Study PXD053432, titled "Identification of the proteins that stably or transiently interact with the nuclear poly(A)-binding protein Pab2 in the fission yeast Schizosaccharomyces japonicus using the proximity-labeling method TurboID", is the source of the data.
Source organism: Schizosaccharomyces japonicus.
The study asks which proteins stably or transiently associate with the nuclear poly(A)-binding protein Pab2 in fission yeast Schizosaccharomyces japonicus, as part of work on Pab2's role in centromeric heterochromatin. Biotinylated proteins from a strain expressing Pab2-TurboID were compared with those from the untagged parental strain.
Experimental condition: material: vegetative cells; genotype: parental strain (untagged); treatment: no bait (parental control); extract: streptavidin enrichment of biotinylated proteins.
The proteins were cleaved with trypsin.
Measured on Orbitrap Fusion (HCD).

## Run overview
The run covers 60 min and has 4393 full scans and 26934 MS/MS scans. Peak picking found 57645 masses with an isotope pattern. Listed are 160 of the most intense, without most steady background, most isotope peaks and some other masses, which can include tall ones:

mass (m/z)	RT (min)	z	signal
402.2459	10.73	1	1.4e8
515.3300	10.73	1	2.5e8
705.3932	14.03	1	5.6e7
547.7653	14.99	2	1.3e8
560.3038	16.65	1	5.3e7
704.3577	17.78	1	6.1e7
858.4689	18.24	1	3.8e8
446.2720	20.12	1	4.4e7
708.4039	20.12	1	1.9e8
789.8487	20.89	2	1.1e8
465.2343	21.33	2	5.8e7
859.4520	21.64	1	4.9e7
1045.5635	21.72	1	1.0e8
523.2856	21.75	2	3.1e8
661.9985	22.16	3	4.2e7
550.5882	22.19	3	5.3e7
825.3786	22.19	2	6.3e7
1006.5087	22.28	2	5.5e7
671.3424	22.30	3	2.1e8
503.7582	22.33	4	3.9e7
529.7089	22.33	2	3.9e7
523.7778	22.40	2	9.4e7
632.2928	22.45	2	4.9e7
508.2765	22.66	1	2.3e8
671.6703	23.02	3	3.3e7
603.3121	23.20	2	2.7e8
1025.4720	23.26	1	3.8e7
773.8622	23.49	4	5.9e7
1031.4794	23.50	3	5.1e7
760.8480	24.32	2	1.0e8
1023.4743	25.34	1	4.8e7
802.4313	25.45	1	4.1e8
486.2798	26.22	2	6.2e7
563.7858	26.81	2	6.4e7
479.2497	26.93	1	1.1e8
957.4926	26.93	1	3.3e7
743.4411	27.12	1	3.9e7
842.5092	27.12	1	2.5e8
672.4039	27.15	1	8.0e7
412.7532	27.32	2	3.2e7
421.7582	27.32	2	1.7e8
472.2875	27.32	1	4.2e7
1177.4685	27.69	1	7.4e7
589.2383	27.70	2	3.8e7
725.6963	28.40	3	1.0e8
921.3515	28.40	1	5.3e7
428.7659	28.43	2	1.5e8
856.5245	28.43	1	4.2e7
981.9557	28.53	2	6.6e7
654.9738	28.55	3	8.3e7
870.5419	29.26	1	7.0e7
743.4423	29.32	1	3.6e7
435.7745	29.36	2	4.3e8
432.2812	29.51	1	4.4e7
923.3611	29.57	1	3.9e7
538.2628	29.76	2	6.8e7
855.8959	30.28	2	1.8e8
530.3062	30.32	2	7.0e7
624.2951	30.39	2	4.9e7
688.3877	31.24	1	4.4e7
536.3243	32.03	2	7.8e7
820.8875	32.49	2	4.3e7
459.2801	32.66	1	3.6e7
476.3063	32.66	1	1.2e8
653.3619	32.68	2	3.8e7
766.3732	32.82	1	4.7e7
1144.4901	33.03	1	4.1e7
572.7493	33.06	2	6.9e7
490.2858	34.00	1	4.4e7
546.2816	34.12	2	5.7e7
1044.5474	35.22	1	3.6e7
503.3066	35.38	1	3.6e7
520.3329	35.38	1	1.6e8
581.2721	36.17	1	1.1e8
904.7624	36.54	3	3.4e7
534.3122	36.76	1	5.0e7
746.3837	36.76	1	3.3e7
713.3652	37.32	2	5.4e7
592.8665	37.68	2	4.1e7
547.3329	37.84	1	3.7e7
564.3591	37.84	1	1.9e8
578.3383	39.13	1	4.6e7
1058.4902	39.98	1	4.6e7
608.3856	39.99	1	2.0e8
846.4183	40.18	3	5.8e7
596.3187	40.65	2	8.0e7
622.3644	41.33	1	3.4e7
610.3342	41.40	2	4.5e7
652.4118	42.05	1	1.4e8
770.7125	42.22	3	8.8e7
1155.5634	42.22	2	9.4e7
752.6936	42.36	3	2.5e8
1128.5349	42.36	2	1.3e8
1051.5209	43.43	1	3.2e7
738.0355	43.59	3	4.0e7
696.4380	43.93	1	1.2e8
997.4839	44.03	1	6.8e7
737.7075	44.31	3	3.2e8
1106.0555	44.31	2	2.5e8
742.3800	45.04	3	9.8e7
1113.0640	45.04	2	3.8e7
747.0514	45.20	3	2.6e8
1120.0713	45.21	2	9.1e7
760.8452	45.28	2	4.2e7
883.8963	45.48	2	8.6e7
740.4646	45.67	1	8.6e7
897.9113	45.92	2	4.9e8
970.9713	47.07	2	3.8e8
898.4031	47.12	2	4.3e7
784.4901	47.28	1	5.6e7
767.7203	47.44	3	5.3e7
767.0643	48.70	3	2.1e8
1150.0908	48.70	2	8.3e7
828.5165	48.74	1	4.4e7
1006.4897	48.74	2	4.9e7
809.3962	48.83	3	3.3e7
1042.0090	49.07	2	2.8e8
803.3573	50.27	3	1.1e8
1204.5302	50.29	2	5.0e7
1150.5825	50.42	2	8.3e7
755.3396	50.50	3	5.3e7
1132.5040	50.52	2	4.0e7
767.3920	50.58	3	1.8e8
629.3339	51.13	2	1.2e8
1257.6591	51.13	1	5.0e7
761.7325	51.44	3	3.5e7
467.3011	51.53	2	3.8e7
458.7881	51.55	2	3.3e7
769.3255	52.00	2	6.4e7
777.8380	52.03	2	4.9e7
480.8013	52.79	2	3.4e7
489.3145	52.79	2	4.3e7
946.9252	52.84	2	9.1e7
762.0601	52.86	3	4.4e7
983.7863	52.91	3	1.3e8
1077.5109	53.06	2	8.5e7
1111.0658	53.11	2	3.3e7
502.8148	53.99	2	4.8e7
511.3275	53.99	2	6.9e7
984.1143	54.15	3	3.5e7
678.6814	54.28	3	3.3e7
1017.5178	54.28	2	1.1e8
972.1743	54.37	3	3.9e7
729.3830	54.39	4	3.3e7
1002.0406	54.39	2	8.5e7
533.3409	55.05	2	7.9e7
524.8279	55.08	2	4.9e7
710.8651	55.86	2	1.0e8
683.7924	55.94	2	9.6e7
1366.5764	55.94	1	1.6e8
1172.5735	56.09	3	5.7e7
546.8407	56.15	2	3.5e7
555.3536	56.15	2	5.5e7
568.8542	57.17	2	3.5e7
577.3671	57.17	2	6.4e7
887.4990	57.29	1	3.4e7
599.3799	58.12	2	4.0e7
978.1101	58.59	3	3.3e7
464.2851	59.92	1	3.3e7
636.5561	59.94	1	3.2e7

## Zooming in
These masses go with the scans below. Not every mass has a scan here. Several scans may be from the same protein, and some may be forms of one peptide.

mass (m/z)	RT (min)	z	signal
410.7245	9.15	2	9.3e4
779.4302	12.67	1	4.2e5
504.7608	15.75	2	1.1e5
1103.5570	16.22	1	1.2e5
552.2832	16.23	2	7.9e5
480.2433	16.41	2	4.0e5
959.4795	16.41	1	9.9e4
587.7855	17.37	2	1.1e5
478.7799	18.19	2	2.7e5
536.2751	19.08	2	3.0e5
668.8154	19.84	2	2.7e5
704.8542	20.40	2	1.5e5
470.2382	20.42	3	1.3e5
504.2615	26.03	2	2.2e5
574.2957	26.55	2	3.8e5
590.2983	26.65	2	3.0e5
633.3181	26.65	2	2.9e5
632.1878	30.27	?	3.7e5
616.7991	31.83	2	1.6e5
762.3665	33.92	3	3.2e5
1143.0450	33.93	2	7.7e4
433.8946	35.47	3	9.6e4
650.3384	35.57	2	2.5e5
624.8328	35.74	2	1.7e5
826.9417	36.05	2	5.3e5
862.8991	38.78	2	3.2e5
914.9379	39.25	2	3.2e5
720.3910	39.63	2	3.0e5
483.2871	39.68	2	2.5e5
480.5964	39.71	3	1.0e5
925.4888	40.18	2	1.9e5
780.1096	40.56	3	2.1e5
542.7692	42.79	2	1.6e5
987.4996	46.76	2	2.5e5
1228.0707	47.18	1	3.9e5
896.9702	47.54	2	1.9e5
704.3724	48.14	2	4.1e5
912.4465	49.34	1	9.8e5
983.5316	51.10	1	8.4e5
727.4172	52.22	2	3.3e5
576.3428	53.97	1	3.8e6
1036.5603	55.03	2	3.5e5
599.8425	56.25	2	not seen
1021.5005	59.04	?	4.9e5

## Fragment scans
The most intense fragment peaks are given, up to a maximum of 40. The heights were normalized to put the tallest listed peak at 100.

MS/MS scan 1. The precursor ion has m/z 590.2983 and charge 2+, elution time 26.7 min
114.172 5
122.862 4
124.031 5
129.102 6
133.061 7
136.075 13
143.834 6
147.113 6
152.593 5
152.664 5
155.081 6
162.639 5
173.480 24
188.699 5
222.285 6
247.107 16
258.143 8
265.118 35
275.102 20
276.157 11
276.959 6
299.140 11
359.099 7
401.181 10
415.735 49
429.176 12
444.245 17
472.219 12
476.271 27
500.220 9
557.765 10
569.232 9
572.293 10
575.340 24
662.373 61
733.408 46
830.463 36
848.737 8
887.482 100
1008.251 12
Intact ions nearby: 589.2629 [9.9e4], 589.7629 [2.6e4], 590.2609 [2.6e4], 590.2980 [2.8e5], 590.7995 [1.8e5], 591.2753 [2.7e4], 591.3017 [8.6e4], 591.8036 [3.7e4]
Explained peaks: {"147.113": "y1", "276.157": "y2", "476.271": "y4", "575.340": "y5", "662.373": "y6", "733.408": "y7", "830.463": "y8", "415.735": "y8++", "887.482": "y9", "444.245": "y9++", "129.102": "y1-H2O", "258.143": "y2-H2O", "275.102": "b2-H2O", "429.176": "b4-H2O", "265.118": "a2", "155.081": "GP internal", "136.075": "immonium Y"}
Candidate sequences:
* EYGPASVTVEK, probability 99%
Source protein: GMP synthase [glutamine-hydrolyzing] (gua2, B6K7C6)

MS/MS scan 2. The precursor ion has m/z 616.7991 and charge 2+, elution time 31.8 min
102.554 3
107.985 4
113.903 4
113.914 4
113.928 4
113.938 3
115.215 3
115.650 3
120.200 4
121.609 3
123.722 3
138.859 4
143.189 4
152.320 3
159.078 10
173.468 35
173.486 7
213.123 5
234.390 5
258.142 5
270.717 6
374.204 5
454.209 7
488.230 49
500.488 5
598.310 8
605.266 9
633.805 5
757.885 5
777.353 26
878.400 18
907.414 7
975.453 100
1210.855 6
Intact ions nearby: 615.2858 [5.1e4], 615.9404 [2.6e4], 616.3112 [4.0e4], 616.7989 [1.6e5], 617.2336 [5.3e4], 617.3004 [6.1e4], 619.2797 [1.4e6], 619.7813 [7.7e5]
Explained peaks: {"605.266": "y4", "777.353": "y6", "878.400": "y7", "975.453": "y8", "488.230": "y8++", "159.078": "b2", "258.142": "b3"}
Candidate sequences:
* SAVPTTAWEDR, probability 99%
Source protein: RNA polymerase II degradation factor 1 (def1, B6K1K5)

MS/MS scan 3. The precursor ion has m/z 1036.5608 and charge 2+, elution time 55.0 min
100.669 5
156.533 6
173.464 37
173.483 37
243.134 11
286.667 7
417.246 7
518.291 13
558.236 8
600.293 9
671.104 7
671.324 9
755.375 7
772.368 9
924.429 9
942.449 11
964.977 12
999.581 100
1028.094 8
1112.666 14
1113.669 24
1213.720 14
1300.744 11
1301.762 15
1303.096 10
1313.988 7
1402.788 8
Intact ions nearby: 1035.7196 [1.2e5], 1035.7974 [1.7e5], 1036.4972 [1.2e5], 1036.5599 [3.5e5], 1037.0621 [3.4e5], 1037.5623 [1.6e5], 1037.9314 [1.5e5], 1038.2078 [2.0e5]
Explained peaks: {"417.246": "y4", "518.291": "y5", "999.581": "y10", "1112.666": "y11", "1213.720": "y12", "1300.744": "y13", "243.134": "b2", "671.324": "b6", "772.368": "b7", "942.449": "b9-H2O"}
Candidate sequences:
* EILEDATSTLPSALITQAAK, probability 90%
Source protein: 6-phosphogluconolactonase (pgl1, B6JZ01)

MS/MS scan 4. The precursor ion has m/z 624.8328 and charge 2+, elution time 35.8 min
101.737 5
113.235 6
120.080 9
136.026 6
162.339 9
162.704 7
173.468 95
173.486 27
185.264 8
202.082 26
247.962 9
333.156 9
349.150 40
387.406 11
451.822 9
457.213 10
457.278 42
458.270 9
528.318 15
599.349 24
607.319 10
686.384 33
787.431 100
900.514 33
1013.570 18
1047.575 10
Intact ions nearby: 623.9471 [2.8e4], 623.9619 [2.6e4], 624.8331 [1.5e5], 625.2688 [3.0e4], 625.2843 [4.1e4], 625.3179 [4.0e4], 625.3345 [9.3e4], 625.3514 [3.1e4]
Explained peaks: {"457.278": "y4", "528.318": "y5", "599.349": "y6", "686.384": "y7", "787.431": "y8", "900.514": "y9", "1047.575": "y10", "202.082": "b2", "349.150": "b3", "120.080": "immonium F"}
Candidate sequences:
* SNFLTSAAPNVK, probability 99%
Source protein: RNA polymerase II degradation factor 1 (def1, B6K1K5)

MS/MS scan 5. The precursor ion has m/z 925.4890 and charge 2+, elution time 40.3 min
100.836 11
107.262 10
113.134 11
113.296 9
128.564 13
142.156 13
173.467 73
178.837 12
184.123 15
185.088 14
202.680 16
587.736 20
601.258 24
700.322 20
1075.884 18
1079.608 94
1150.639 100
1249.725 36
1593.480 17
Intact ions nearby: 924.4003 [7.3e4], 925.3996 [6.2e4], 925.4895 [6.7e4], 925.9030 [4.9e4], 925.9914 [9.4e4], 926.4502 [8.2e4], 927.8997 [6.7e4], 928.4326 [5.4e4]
Explained peaks: {"1079.608": "y10", "1150.639": "y11", "1249.725": "y12", "601.258": "b5", "700.322": "b6"}
Candidate sequences:
* EDVAWVAPITDSPKPPK, probability 60%
Source protein: 6-phosphogluconolactonase (pgl1, B6JZ01), if the peptide is right

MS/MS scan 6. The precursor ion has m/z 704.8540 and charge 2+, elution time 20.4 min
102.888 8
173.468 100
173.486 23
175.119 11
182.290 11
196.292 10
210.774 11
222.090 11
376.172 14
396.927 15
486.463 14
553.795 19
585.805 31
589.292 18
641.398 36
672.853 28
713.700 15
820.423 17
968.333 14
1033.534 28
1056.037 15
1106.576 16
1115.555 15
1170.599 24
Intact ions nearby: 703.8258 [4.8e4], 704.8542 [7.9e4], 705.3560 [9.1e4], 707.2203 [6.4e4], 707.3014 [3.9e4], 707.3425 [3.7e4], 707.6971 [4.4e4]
Explained peaks: {"820.423": "y8", "1033.534": "y10", "1170.599": "y11", "585.805": "y11++", "376.172": "b3", "589.292": "b5", "1115.555": "b11", "672.853": "precursor-CH4SO++"}
Candidate sequences:
* THHNVGGLLADM(ox)K, probability 90%
Source protein: GMP synthase [glutamine-hydrolyzing] (gua2, B6K7C6)

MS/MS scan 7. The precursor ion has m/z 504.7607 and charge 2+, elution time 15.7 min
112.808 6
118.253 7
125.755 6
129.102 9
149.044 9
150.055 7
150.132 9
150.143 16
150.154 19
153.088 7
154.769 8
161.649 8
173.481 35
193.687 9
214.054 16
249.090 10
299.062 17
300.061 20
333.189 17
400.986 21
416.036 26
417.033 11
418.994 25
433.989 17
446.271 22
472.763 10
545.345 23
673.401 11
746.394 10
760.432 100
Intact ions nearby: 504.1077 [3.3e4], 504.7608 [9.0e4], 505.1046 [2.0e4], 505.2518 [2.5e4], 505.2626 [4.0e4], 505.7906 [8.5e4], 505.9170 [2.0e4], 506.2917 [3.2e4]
Explained peaks: {"333.189": "y3", "446.271": "y4", "545.345": "y5", "673.401": "y6", "760.432": "y7", "249.090": "b2", "472.763": "precursor-CH4SO++"}
Candidate sequences:
* TM(ox)SQVISAR, probability 99%
Source protein: Aspartokinase (hom3, B6JWV6)

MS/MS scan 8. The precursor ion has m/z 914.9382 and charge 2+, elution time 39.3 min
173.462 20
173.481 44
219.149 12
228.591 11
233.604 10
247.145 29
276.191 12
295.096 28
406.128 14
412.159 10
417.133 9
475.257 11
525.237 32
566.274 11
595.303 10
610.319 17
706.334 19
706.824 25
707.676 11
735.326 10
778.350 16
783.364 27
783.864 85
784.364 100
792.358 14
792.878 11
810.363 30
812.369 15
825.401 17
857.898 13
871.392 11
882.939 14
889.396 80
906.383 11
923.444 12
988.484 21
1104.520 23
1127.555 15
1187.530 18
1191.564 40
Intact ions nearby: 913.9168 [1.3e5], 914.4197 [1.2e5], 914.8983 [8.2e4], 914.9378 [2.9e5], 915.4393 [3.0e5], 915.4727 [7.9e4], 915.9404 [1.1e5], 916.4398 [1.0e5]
Explained peaks: {"295.096": "y2", "792.358": "y7", "889.396": "y8", "1104.520": "y10", "1191.564": "y11", "247.145": "b2", "525.237": "b4", "812.369": "b7", "406.128": "y3-H2O", "825.401": "y8-CH4SO", "871.392": "y8-H2O", "1127.555": "y11-CH4SO", "783.364": "y14-NH3++", "923.444": "b8-NH3", "219.149": "a2", "882.939": "precursor-CH4SO++"}
Candidate sequences:
* VFYDISSKPPATVEM(ox)E, probability 99%
Source protein: GMP synthase [glutamine-hydrolyzing] (gua2, B6K7C6)

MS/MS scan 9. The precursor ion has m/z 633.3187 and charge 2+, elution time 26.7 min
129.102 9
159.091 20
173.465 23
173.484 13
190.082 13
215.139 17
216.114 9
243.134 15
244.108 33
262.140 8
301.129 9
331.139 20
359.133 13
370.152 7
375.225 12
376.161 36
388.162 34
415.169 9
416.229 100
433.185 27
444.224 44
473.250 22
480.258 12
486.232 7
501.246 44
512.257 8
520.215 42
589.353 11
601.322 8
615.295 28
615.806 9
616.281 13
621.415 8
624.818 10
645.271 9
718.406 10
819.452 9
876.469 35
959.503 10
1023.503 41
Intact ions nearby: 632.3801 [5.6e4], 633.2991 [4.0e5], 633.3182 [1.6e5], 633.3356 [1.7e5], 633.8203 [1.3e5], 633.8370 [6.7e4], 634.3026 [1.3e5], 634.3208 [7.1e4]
Explained peaks: {"262.140": "y2", "375.225": "y3", "589.353": "y5", "718.406": "y6", "819.452": "y7", "876.469": "y8", "1023.503": "y9", "512.257": "y9++", "243.134": "b2", "129.102": "y1-H2O", "959.503": "y9-CH4SO", "480.258": "y9-CH4SO++", "215.139": "a2", "601.322": "precursor-CH4SO++"}
Candidate sequences:
* LEM(ox)GTETIIDK, probability 99%
Source protein: Hydroxymethylglutaryl-CoA synthase (hcs1, B6K6Z8)

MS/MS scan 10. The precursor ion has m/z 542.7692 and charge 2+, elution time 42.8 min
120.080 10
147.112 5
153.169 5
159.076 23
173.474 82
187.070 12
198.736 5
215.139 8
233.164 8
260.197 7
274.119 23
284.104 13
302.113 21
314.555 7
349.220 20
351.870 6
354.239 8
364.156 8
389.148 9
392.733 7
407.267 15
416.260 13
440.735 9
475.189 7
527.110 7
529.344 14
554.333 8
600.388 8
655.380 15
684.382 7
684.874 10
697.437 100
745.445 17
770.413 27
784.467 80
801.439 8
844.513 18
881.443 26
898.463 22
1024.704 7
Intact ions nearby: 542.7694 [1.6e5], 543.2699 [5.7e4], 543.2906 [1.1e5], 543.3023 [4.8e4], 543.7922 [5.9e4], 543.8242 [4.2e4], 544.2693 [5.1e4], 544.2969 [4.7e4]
Explained peaks: {"147.112": "y1", "260.197": "y2", "407.267": "y3", "554.333": "y4", "655.380": "y5", "770.413": "y6", "898.463": "y7", "187.070": "b2", "881.443": "y7-NH3", "440.735": "y7-H2O++", "159.076": "a2", "120.080": "immonium F"}
Candidate sequences:
* DAQDTFFLK, probability 99%
Source protein: Phenylalanine--tRNA ligase alpha subunit (frs2, B6K4R4)

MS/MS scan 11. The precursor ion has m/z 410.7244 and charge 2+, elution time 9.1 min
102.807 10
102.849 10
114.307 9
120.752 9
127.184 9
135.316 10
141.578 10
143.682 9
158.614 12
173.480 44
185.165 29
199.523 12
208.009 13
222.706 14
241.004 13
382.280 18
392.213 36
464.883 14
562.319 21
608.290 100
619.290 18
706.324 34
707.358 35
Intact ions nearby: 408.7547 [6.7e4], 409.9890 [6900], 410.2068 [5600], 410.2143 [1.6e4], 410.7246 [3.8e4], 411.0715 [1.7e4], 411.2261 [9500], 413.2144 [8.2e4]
Explained peaks: {"392.213": "y4", "608.290": "y6", "707.358": "y7", "185.165": "a2"}
Candidate sequences:
* IVSETSGK, probability 75%
Source protein: GMP synthase [glutamine-hydrolyzing] (gua2, B6K7C6), if the peptide is right

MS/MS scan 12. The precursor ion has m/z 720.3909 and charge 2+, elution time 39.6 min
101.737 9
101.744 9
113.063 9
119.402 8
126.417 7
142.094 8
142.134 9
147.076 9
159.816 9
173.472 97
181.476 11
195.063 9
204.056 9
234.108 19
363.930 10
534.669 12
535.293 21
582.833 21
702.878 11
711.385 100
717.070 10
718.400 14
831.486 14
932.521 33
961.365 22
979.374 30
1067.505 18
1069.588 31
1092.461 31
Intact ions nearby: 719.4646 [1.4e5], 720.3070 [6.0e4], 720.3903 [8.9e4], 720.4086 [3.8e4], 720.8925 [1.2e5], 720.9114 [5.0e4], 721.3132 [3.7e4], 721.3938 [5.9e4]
Explained peaks: {"718.400": "y6", "831.486": "y7", "932.521": "y8", "1069.588": "y9", "535.293": "y9++", "1067.505": "b9", "582.833": "y10-H2O++", "711.385": "precursor-H2O++"}
Candidate sequences:
* EQIHTLSEELLK, probability 90%
Source protein: 6-phosphogluconolactonase (pgl1, B6JZ01)

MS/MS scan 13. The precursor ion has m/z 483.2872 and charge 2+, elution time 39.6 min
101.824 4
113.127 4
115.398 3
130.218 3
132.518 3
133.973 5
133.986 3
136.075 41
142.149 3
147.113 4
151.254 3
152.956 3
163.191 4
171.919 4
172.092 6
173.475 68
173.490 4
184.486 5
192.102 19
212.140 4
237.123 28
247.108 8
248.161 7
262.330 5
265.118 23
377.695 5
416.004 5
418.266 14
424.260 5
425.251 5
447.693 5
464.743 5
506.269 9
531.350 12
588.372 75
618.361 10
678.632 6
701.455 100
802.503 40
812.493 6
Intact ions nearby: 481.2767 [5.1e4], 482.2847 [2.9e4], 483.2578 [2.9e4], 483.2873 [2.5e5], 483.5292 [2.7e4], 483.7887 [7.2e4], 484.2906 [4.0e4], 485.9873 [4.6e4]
Explained peaks: {"147.113": "y1", "248.161": "y2", "418.266": "y4", "531.350": "y5", "588.372": "y6", "701.455": "y7", "802.503": "y8", "265.118": "b2", "247.108": "b2-H2O", "237.123": "a2", "136.075": "immonium Y"}
Candidate sequences:
* YTIGLGLTK, probability 99%
Source protein: Hydroxymethylglutaryl-CoA synthase (hcs1, B6K6Z8)

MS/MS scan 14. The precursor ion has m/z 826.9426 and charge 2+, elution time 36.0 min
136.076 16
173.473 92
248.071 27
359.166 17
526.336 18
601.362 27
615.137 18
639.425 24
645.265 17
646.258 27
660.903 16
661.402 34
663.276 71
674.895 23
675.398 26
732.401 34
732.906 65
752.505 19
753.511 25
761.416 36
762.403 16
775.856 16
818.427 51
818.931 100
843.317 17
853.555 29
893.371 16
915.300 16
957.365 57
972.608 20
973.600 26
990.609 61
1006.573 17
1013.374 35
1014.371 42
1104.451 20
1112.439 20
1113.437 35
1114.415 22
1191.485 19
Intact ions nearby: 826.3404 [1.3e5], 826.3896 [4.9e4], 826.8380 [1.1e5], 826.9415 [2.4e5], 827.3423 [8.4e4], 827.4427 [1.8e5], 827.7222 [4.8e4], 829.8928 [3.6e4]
Explained peaks: no assignments
Candidate sequences: no reliable match

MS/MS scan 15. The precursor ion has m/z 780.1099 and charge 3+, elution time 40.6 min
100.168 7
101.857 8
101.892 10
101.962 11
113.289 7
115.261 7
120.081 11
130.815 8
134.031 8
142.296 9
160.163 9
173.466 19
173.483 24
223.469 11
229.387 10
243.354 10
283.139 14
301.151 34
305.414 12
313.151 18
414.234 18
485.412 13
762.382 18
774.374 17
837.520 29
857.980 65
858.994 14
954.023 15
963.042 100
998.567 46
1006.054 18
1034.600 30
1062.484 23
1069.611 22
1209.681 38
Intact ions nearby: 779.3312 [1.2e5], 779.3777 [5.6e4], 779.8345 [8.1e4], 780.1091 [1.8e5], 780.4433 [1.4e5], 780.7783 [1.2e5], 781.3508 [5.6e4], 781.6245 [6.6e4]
Explained peaks: {"837.520": "y8", "1209.681": "y12", "857.980": "y17++", "963.042": "y19++", "998.567": "y20++", "1069.611": "y22++", "414.234": "b5", "301.151": "SAAA internal"}
Candidate sequences:
* ISAAAPIPTAHVAAETPAPIIQAK, probability 90%
Source protein: RNA polymerase II degradation factor 1 (def1, B6K1K5)

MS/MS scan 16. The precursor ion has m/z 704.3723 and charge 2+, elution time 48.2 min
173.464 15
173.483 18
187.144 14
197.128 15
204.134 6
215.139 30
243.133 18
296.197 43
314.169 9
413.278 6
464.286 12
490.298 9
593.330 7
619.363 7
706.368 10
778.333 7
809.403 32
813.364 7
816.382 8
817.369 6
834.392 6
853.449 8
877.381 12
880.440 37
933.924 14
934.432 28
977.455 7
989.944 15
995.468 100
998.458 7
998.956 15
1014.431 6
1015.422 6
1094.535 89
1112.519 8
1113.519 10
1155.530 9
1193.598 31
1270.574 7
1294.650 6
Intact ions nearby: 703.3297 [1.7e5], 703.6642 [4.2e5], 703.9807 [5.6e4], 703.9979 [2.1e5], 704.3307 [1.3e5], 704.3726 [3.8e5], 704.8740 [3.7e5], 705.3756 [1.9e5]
Explained peaks: {"204.134": "y2", "464.286": "y4", "593.330": "y5", "809.403": "y7", "880.440": "y8", "995.468": "y9", "1094.535": "y10", "1193.598": "y11", "1294.650": "y12", "215.139": "b2", "413.278": "b4", "977.455": "y9-H2O", "197.128": "b2-H2O", "296.197": "b3-H2O", "187.144": "a2", "314.169": "VVD internal"}
Candidate sequences:
* LTVVDASEEFIGK, probability 99%
Source protein: GMP synthase [glutamine-hydrolyzing] (gua2, B6K7C6)

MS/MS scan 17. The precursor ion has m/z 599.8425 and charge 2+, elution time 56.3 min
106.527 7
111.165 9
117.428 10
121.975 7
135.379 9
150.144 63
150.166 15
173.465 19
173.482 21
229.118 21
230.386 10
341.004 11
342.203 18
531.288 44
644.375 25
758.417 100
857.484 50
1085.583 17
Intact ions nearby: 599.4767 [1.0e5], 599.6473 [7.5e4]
Explained peaks: {"531.288": "y4", "644.375": "y5", "758.417": "y6", "857.484": "y7", "1085.583": "y9", "229.118": "b2", "342.203": "b3"}
Candidate sequences:
* LDLVNILENR, probability 99%
Source protein: Hydroxymethylglutaryl-CoA synthase (hcs1, B6K6Z8)

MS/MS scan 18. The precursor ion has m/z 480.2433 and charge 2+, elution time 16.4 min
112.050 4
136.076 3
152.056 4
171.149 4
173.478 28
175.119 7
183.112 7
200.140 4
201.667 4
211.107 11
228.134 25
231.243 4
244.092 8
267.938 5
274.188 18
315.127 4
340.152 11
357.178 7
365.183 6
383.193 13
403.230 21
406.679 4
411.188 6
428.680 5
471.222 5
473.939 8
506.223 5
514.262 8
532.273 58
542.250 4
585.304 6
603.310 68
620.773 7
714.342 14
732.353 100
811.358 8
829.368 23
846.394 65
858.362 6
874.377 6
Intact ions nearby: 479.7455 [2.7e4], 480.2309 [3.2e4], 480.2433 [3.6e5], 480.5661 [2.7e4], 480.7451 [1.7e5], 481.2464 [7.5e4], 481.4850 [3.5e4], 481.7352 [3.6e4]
Explained peaks: {"175.119": "y1", "274.188": "y2", "403.230": "y3", "532.273": "y4", "603.310": "y5", "732.353": "y6", "846.394": "y7", "228.134": "b2", "357.178": "b3", "514.262": "y4-H2O", "585.304": "y5-H2O", "714.342": "y6-H2O", "829.368": "y7-NH3", "211.107": "b2-NH3", "340.152": "b3-NH3", "411.188": "b4-NH3", "200.140": "a2", "244.092": "NE internal", "315.127": "NEA internal"}
Candidate sequences:
* LNEAEEVR, probability 99%
Source protein: GMP synthase [glutamine-hydrolyzing] (gua2, B6K7C6)

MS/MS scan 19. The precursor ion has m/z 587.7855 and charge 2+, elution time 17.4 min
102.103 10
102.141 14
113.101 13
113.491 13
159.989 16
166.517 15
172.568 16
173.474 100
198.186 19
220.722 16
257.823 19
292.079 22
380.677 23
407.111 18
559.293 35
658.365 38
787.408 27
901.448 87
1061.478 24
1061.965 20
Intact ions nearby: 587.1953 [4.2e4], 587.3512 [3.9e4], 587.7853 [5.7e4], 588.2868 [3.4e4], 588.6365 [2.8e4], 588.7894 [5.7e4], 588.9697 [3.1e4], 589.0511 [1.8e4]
Explained peaks: {"559.293": "y5", "658.365": "y6", "787.408": "y7", "901.448": "y8", "1061.478": "y9"}
Candidate sequences:
* IC(cam)NEVNGVNR, probability 99%
Source protein: GMP synthase [glutamine-hydrolyzing] (gua2, B6K7C6)

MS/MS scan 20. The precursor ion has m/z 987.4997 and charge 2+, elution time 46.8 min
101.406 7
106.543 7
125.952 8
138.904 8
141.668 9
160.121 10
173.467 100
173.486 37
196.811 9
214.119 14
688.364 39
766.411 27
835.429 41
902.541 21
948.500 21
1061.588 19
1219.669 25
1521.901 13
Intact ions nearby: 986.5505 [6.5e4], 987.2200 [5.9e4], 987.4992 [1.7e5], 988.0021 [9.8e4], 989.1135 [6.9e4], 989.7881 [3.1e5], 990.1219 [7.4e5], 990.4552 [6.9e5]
Explained peaks: {"688.364": "y6", "835.429": "y7", "948.500": "y8", "1061.588": "y9", "1219.669": "y11", "766.411": "y15++", "214.119": "b2"}
Candidate sequences:
* NVDNPSGAGTIIFPDTISR, probability 90%
Source protein: Aspartokinase (hom3, B6JWV6)

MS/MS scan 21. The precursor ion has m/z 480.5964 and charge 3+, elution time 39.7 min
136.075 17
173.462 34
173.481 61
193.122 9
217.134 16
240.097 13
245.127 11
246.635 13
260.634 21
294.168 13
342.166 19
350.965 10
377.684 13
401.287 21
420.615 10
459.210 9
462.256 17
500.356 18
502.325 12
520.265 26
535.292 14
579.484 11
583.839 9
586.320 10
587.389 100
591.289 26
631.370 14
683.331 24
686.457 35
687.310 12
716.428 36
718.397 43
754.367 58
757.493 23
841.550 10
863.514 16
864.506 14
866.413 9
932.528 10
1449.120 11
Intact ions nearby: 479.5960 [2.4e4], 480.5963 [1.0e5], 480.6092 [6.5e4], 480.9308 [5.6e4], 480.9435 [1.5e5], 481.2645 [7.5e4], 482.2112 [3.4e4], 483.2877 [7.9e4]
The same neutral mass as scan 12, in a different charge state and at about the same time. Shared peaks include scan 12's y6, y8 and y9++.
Explained peaks: {"502.325": "y4", "631.370": "y5", "718.397": "y6", "932.528": "y8", "535.292": "y9++", "240.097": "b2-H2O", "591.289": "b5-H2O"}
Candidate sequences:
* EQIHTLSEELLK, probability 90%
Source protein: 6-phosphogluconolactonase (pgl1, B6JZ01)
Likely also present: RHPEYAVSVLLR (3+, m/z 480.61): b2 294.168, y3 401.287, y4 500.356, b4 520.265, y5 587.389, y6 686.457, b6 754.367, y7 757.493

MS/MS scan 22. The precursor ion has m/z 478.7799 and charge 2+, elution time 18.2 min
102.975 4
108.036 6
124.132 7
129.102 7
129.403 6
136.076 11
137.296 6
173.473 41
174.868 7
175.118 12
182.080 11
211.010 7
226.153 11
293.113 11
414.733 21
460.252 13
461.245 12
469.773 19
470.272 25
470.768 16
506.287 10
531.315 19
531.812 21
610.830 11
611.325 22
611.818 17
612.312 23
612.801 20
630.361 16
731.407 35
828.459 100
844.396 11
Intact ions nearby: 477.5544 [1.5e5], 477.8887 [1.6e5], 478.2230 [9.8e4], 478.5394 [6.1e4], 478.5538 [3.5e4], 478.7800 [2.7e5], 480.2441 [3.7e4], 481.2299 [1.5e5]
Explained peaks: {"175.118": "y1", "460.252": "y4", "630.361": "y6", "731.407": "y7", "828.459": "y8", "414.733": "y8++", "226.153": "b2", "469.773": "precursor-H2O++", "470.272": "precursor-NH3++"}
Candidate sequences:
* KPTGLGIDR, probability 99%
Source protein: Hydroxymethylglutaryl-CoA synthase (hcs1, B6K6Z8)

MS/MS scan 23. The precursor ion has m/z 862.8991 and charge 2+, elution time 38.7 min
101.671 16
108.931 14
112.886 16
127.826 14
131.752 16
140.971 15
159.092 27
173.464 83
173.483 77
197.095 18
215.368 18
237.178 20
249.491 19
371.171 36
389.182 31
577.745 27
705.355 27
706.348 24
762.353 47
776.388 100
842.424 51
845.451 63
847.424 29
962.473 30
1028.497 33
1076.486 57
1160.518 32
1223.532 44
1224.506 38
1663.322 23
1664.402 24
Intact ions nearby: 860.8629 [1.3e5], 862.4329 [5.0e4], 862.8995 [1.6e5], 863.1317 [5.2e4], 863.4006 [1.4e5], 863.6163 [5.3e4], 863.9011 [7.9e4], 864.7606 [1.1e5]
Explained peaks: {"705.355": "y6", "776.388": "y7", "847.424": "y8", "1076.486": "y10", "1223.532": "y11", "389.182": "b3", "371.171": "b3-H2O", "159.092": "immonium W"}
Candidate sequences:
* TTWLM(ox)DNAASENLSR, probability 90%
Source protein: 6-phosphogluconolactonase (pgl1, B6JZ01)

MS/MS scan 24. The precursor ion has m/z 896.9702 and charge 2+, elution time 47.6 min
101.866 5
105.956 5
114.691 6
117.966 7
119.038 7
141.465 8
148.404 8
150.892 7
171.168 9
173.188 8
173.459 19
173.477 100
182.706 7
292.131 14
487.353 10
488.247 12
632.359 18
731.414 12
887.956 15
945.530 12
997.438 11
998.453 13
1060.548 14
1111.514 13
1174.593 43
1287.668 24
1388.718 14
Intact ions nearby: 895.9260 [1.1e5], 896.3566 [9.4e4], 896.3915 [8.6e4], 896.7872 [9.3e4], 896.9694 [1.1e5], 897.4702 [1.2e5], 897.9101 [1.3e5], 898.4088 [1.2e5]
Explained peaks: {"632.359": "y6", "945.530": "y9", "1060.548": "y10", "1174.593": "y11", "1287.668": "y12", "1388.718": "y13", "292.131": "b3", "488.247": "b5-H2O", "887.956": "precursor-H2O++"}
Candidate sequences:
* FGSLTLNDDVVSTSPIK, probability 90%
Source protein: RNA polymerase II degradation factor 1 (def1, B6K1K5)

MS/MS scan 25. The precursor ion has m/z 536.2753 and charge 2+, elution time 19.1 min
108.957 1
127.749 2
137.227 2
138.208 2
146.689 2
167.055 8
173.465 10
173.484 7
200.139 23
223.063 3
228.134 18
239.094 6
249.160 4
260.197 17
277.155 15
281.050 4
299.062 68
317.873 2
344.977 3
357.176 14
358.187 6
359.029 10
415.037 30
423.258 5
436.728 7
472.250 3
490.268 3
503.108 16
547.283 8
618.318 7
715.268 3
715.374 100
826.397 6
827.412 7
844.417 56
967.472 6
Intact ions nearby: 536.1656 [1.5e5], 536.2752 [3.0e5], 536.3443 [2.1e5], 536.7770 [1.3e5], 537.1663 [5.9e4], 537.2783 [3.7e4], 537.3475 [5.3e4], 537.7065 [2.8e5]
Explained peaks: {"490.268": "y4", "547.283": "y5", "618.318": "y6", "715.374": "y7", "358.187": "y7++", "844.417": "y8", "228.134": "b2", "357.176": "b3", "472.250": "y4-H2O", "826.397": "y8-H2O", "200.139": "a2"}
Candidate sequences:
* NIEPAGSVER, probability 99%
Source protein: Hydroxymethylglutaryl-CoA synthase (hcs1, B6K6Z8)

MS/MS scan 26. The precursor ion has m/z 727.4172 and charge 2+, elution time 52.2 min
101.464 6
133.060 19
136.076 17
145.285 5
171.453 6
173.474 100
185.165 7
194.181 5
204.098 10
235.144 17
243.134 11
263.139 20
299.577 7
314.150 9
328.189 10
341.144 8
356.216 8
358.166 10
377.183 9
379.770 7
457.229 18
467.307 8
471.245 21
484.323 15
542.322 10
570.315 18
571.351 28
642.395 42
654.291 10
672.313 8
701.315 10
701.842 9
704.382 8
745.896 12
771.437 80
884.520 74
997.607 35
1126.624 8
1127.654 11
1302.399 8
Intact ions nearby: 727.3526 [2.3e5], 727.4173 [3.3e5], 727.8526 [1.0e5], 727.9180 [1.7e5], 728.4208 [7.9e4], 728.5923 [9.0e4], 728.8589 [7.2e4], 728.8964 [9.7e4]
Explained peaks: {"484.323": "y4", "571.351": "y5", "642.395": "y6", "771.437": "y7", "884.520": "y8", "997.607": "y9", "328.189": "b3", "457.229": "b4", "570.315": "b5", "542.322": "a5", "243.134": "LE internal", "356.216": "LEL internal", "471.245": "DLEL internal"}
Candidate sequences:
* VDLELIEASPIVR, probability 99%
Source protein: Phenylalanine--tRNA ligase alpha subunit (frs2, B6K4R4)

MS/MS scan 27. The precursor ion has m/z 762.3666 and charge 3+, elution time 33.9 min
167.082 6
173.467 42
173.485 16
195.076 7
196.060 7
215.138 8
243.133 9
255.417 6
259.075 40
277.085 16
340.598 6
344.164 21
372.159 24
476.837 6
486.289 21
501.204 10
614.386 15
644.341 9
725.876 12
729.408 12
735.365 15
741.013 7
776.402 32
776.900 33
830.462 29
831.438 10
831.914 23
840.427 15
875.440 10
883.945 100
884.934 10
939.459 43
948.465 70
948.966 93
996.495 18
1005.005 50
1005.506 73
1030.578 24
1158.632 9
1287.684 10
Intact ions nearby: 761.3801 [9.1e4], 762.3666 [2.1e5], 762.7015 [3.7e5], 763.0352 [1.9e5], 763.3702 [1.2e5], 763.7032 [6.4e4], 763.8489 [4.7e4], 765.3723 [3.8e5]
Explained peaks: {"486.289": "y4", "614.386": "y5", "729.408": "y6", "830.462": "y7", "1030.578": "y9", "1158.632": "y10", "1287.684": "y11", "644.341": "y11++", "725.876": "y12++", "776.402": "y13++", "840.427": "y14++", "883.945": "y15++", "948.465": "y16++", "1005.005": "y17++", "277.085": "b2", "831.914": "y14-NH3++", "875.440": "y15-NH3++", "939.459": "y16-H2O++", "996.495": "y17-NH3++", "259.075": "b2-H2O", "372.159": "b3-H2O", "501.204": "b4-H2O", "215.138": "LT internal", "243.133": "IE internal", "776.900": "y13++ 13C", "948.966": "y16++ 13C", "1005.506": "y17++ 13C"}
Candidate sequences:
* EM(ox)IESQTYEQSLTDKPLEK, probability 99%
Source protein: Hydroxymethylglutaryl-CoA synthase (hcs1, B6K6Z8)

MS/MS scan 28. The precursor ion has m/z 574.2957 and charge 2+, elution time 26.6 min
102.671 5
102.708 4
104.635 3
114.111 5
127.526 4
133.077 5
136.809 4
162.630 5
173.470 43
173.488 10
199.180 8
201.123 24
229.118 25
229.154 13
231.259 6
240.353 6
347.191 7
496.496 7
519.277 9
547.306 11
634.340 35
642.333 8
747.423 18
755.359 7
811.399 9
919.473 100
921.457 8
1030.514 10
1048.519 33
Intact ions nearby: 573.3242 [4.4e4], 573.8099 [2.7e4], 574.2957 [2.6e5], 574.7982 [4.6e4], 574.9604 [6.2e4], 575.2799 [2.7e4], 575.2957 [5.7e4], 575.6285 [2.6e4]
Explained peaks: {"347.191": "y3", "547.306": "y5", "634.340": "y6", "747.423": "y7", "919.473": "y9", "1048.519": "y10", "229.118": "b2", "201.123": "a2"}
Candidate sequences:
* VEGDISSIAEK, probability 99%
Source protein: Hydroxymethylglutaryl-CoA synthase (hcs1, B6K6Z8)

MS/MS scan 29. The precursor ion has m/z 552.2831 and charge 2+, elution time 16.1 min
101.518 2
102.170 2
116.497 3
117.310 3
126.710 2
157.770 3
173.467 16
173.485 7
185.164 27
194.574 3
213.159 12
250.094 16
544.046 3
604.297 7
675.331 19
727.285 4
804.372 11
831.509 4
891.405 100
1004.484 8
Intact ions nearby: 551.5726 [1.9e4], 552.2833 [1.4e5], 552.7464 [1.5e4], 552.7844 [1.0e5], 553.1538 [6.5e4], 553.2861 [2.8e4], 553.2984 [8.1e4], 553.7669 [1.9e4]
Explained peaks: {"604.297": "y5", "675.331": "y6", "804.372": "y7", "891.405": "y8", "1004.484": "y9", "213.159": "b2", "185.164": "a2"}
Candidate sequences:
* VLSEAEQAEK, probability 99%
Source protein: Bromodomain protein (bdf2, B6K0Y3)

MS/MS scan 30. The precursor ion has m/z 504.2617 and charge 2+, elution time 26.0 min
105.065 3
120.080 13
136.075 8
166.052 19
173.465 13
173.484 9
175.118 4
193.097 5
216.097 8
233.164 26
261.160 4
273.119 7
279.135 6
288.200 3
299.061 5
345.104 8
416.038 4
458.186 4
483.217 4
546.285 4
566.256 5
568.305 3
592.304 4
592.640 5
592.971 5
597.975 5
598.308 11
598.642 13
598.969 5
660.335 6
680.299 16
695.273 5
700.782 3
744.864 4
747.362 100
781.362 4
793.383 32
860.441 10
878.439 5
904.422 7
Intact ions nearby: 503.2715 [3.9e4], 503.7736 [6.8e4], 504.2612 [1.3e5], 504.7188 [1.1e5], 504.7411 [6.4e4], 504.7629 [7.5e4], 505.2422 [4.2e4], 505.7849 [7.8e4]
Explained peaks: {"175.118": "y1", "288.200": "y2", "546.285": "y4", "660.335": "y5", "747.362": "y6", "860.441": "y7", "261.160": "b2", "233.164": "a2", "120.080": "immonium F"}
Candidate sequences:
* FISNEEIR, probability 99%
Source protein: Aspartokinase (hom3, B6JWV6)

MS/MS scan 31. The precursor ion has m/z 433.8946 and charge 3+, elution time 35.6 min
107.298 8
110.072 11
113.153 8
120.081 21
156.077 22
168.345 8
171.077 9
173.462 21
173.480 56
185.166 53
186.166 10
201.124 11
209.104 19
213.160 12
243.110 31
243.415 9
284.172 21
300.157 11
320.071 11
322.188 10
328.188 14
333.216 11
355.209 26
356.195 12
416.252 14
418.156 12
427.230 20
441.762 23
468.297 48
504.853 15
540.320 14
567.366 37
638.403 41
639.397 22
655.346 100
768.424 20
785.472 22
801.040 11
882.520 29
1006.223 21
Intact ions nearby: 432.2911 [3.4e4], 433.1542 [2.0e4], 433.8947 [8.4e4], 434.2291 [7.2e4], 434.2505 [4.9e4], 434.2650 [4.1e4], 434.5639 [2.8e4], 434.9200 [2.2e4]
Explained peaks: {"284.172": "y2", "355.209": "y3", "468.297": "y4", "567.366": "y5", "638.403": "y6", "785.472": "y7", "882.520": "y8", "441.762": "y8++", "418.156": "b4", "322.188": "IAH internal", "110.072": "immonium H", "120.081": "immonium F"}
Candidate sequences:
* TDNSPFAVIAHK, probability 99%
Source protein: GMP synthase [glutamine-hydrolyzing] (gua2, B6K7C6)

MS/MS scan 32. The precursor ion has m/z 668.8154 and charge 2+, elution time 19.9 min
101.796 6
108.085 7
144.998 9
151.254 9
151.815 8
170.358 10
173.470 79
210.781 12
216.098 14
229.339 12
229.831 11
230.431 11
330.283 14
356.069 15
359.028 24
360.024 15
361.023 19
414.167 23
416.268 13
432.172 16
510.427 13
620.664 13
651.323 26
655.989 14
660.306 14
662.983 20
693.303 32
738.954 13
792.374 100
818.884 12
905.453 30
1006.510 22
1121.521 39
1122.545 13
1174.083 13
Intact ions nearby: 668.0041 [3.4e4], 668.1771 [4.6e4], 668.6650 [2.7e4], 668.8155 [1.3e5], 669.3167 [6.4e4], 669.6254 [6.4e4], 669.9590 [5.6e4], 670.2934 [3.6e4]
Explained peaks: {"693.303": "y6", "792.374": "y7", "905.453": "y8", "1006.510": "y9", "1121.521": "y10", "216.098": "b2", "432.172": "b4", "414.167": "b4-H2O", "660.306": "precursor-NH3++"}
Candidate sequences:
* NTDTIVDDTQSK, probability 90%
Source protein: Phenylalanine--tRNA ligase alpha subunit (frs2, B6K4R4)

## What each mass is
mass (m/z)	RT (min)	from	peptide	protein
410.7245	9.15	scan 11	IVSETSGK (uncertain)	gua2, if the peptide is right
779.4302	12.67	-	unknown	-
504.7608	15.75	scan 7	TM(ox)SQVISAR	hom3
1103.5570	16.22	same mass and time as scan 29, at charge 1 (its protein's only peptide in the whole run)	VLSEAEQAEK	bdf2 (rests on one peptide)
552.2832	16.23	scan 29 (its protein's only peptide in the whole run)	VLSEAEQAEK	bdf2 (rests on one peptide)
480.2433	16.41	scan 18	LNEAEEVR	gua2
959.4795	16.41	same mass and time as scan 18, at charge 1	LNEAEEVR	gua2
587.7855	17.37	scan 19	IC(cam)NEVNGVNR	gua2
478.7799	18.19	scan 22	KPTGLGIDR	hcs1
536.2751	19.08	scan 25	NIEPAGSVER	hcs1
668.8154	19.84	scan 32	NTDTIVDDTQSK	frs2
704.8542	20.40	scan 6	THHNVGGLLADM(ox)K	gua2
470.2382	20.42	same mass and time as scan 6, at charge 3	THHNVGGLLADM(ox)K	gua2
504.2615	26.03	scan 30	FISNEEIR	hom3
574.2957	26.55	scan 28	VEGDISSIAEK	hcs1
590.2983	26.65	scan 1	EYGPASVTVEK	gua2
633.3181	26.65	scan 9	LEM(ox)GTETIIDK	hcs1
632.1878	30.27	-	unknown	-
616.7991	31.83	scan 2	SAVPTTAWEDR	def1
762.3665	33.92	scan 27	EM(ox)IESQTYEQSLTDKPLEK	hcs1
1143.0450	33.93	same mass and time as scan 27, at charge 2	EM(ox)IESQTYEQSLTDKPLEK	hcs1
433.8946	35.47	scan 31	TDNSPFAVIAHK	gua2
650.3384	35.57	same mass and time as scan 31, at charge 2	TDNSPFAVIAHK	gua2
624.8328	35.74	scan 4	SNFLTSAAPNVK	def1
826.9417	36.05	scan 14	unknown	-
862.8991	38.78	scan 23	TTWLM(ox)DNAASENLSR	pgl1
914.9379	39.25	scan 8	VFYDISSKPPATVEM(ox)E	gua2
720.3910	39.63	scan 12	EQIHTLSEELLK	pgl1
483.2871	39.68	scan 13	YTIGLGLTK	hcs1
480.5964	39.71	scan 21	EQIHTLSEELLK	pgl1
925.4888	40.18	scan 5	EDVAWVAPITDSPKPPK (uncertain)	pgl1, if the peptide is right
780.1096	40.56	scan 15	ISAAAPIPTAHVAAETPAPIIQAK	def1
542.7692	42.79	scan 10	DAQDTFFLK	frs2
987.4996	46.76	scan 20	NVDNPSGAGTIIFPDTISR	hom3
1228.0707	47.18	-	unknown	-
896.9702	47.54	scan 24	FGSLTLNDDVVSTSPIK	def1
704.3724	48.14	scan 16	LTVVDASEEFIGK	gua2
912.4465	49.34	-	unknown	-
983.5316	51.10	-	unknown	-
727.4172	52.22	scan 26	VDLELIEASPIVR	frs2
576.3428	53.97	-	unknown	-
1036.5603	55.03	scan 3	EILEDATSTLPSALITQAAK	pgl1
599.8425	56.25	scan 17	LDLVNILENR	hcs1
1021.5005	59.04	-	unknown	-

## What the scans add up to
- Scans 1, 6, 8, 16, 18, 19 and 31: 7 peptides of GMP synthase [glutamine-hydrolyzing] (gua2, B6K7C6). These scans cover residues 117-127, 168-179, 276-283, 294-306, 370-382 and 514-539 of its 539 residues. Scan 11 may belong here too.
- Scans 2, 4, 15 and 24: 4 peptides of RNA polymerase II degradation factor 1 (def1, B6K1K5). These scans cover residues 319-354, 397-413 and 433-443 of its 885 residues.
- Scans 3, 12, 21 and 23: 3 peptides of 6-phosphogluconolactonase (pgl1, B6JZ01). These scans cover residues 97-108, 212-231 and 234-248 of its 255 residues. Scan 5 may belong here too.
- Scans 7, 20 and 30: 3 peptides of Aspartokinase (hom3, B6JWV6). These scans cover residues 103-110, 294-302 and 309-327 of its 524 residues.
- Scans 9, 13, 17, 22, 25, 27 and 28: 7 peptides of Hydroxymethylglutaryl-CoA synthase (hcs1, B6K6Z8). These scans cover residues 42-50, 85-95, 240-248, 288-306, 377-397 and 420-429 of its 452 residues.
- Scans 10, 26 and 32: 3 peptides of Phenylalanine--tRNA ligase alpha subunit (frs2, B6K4R4). These scans cover residues 128-139, 271-279 and 482-494 of its 497 residues.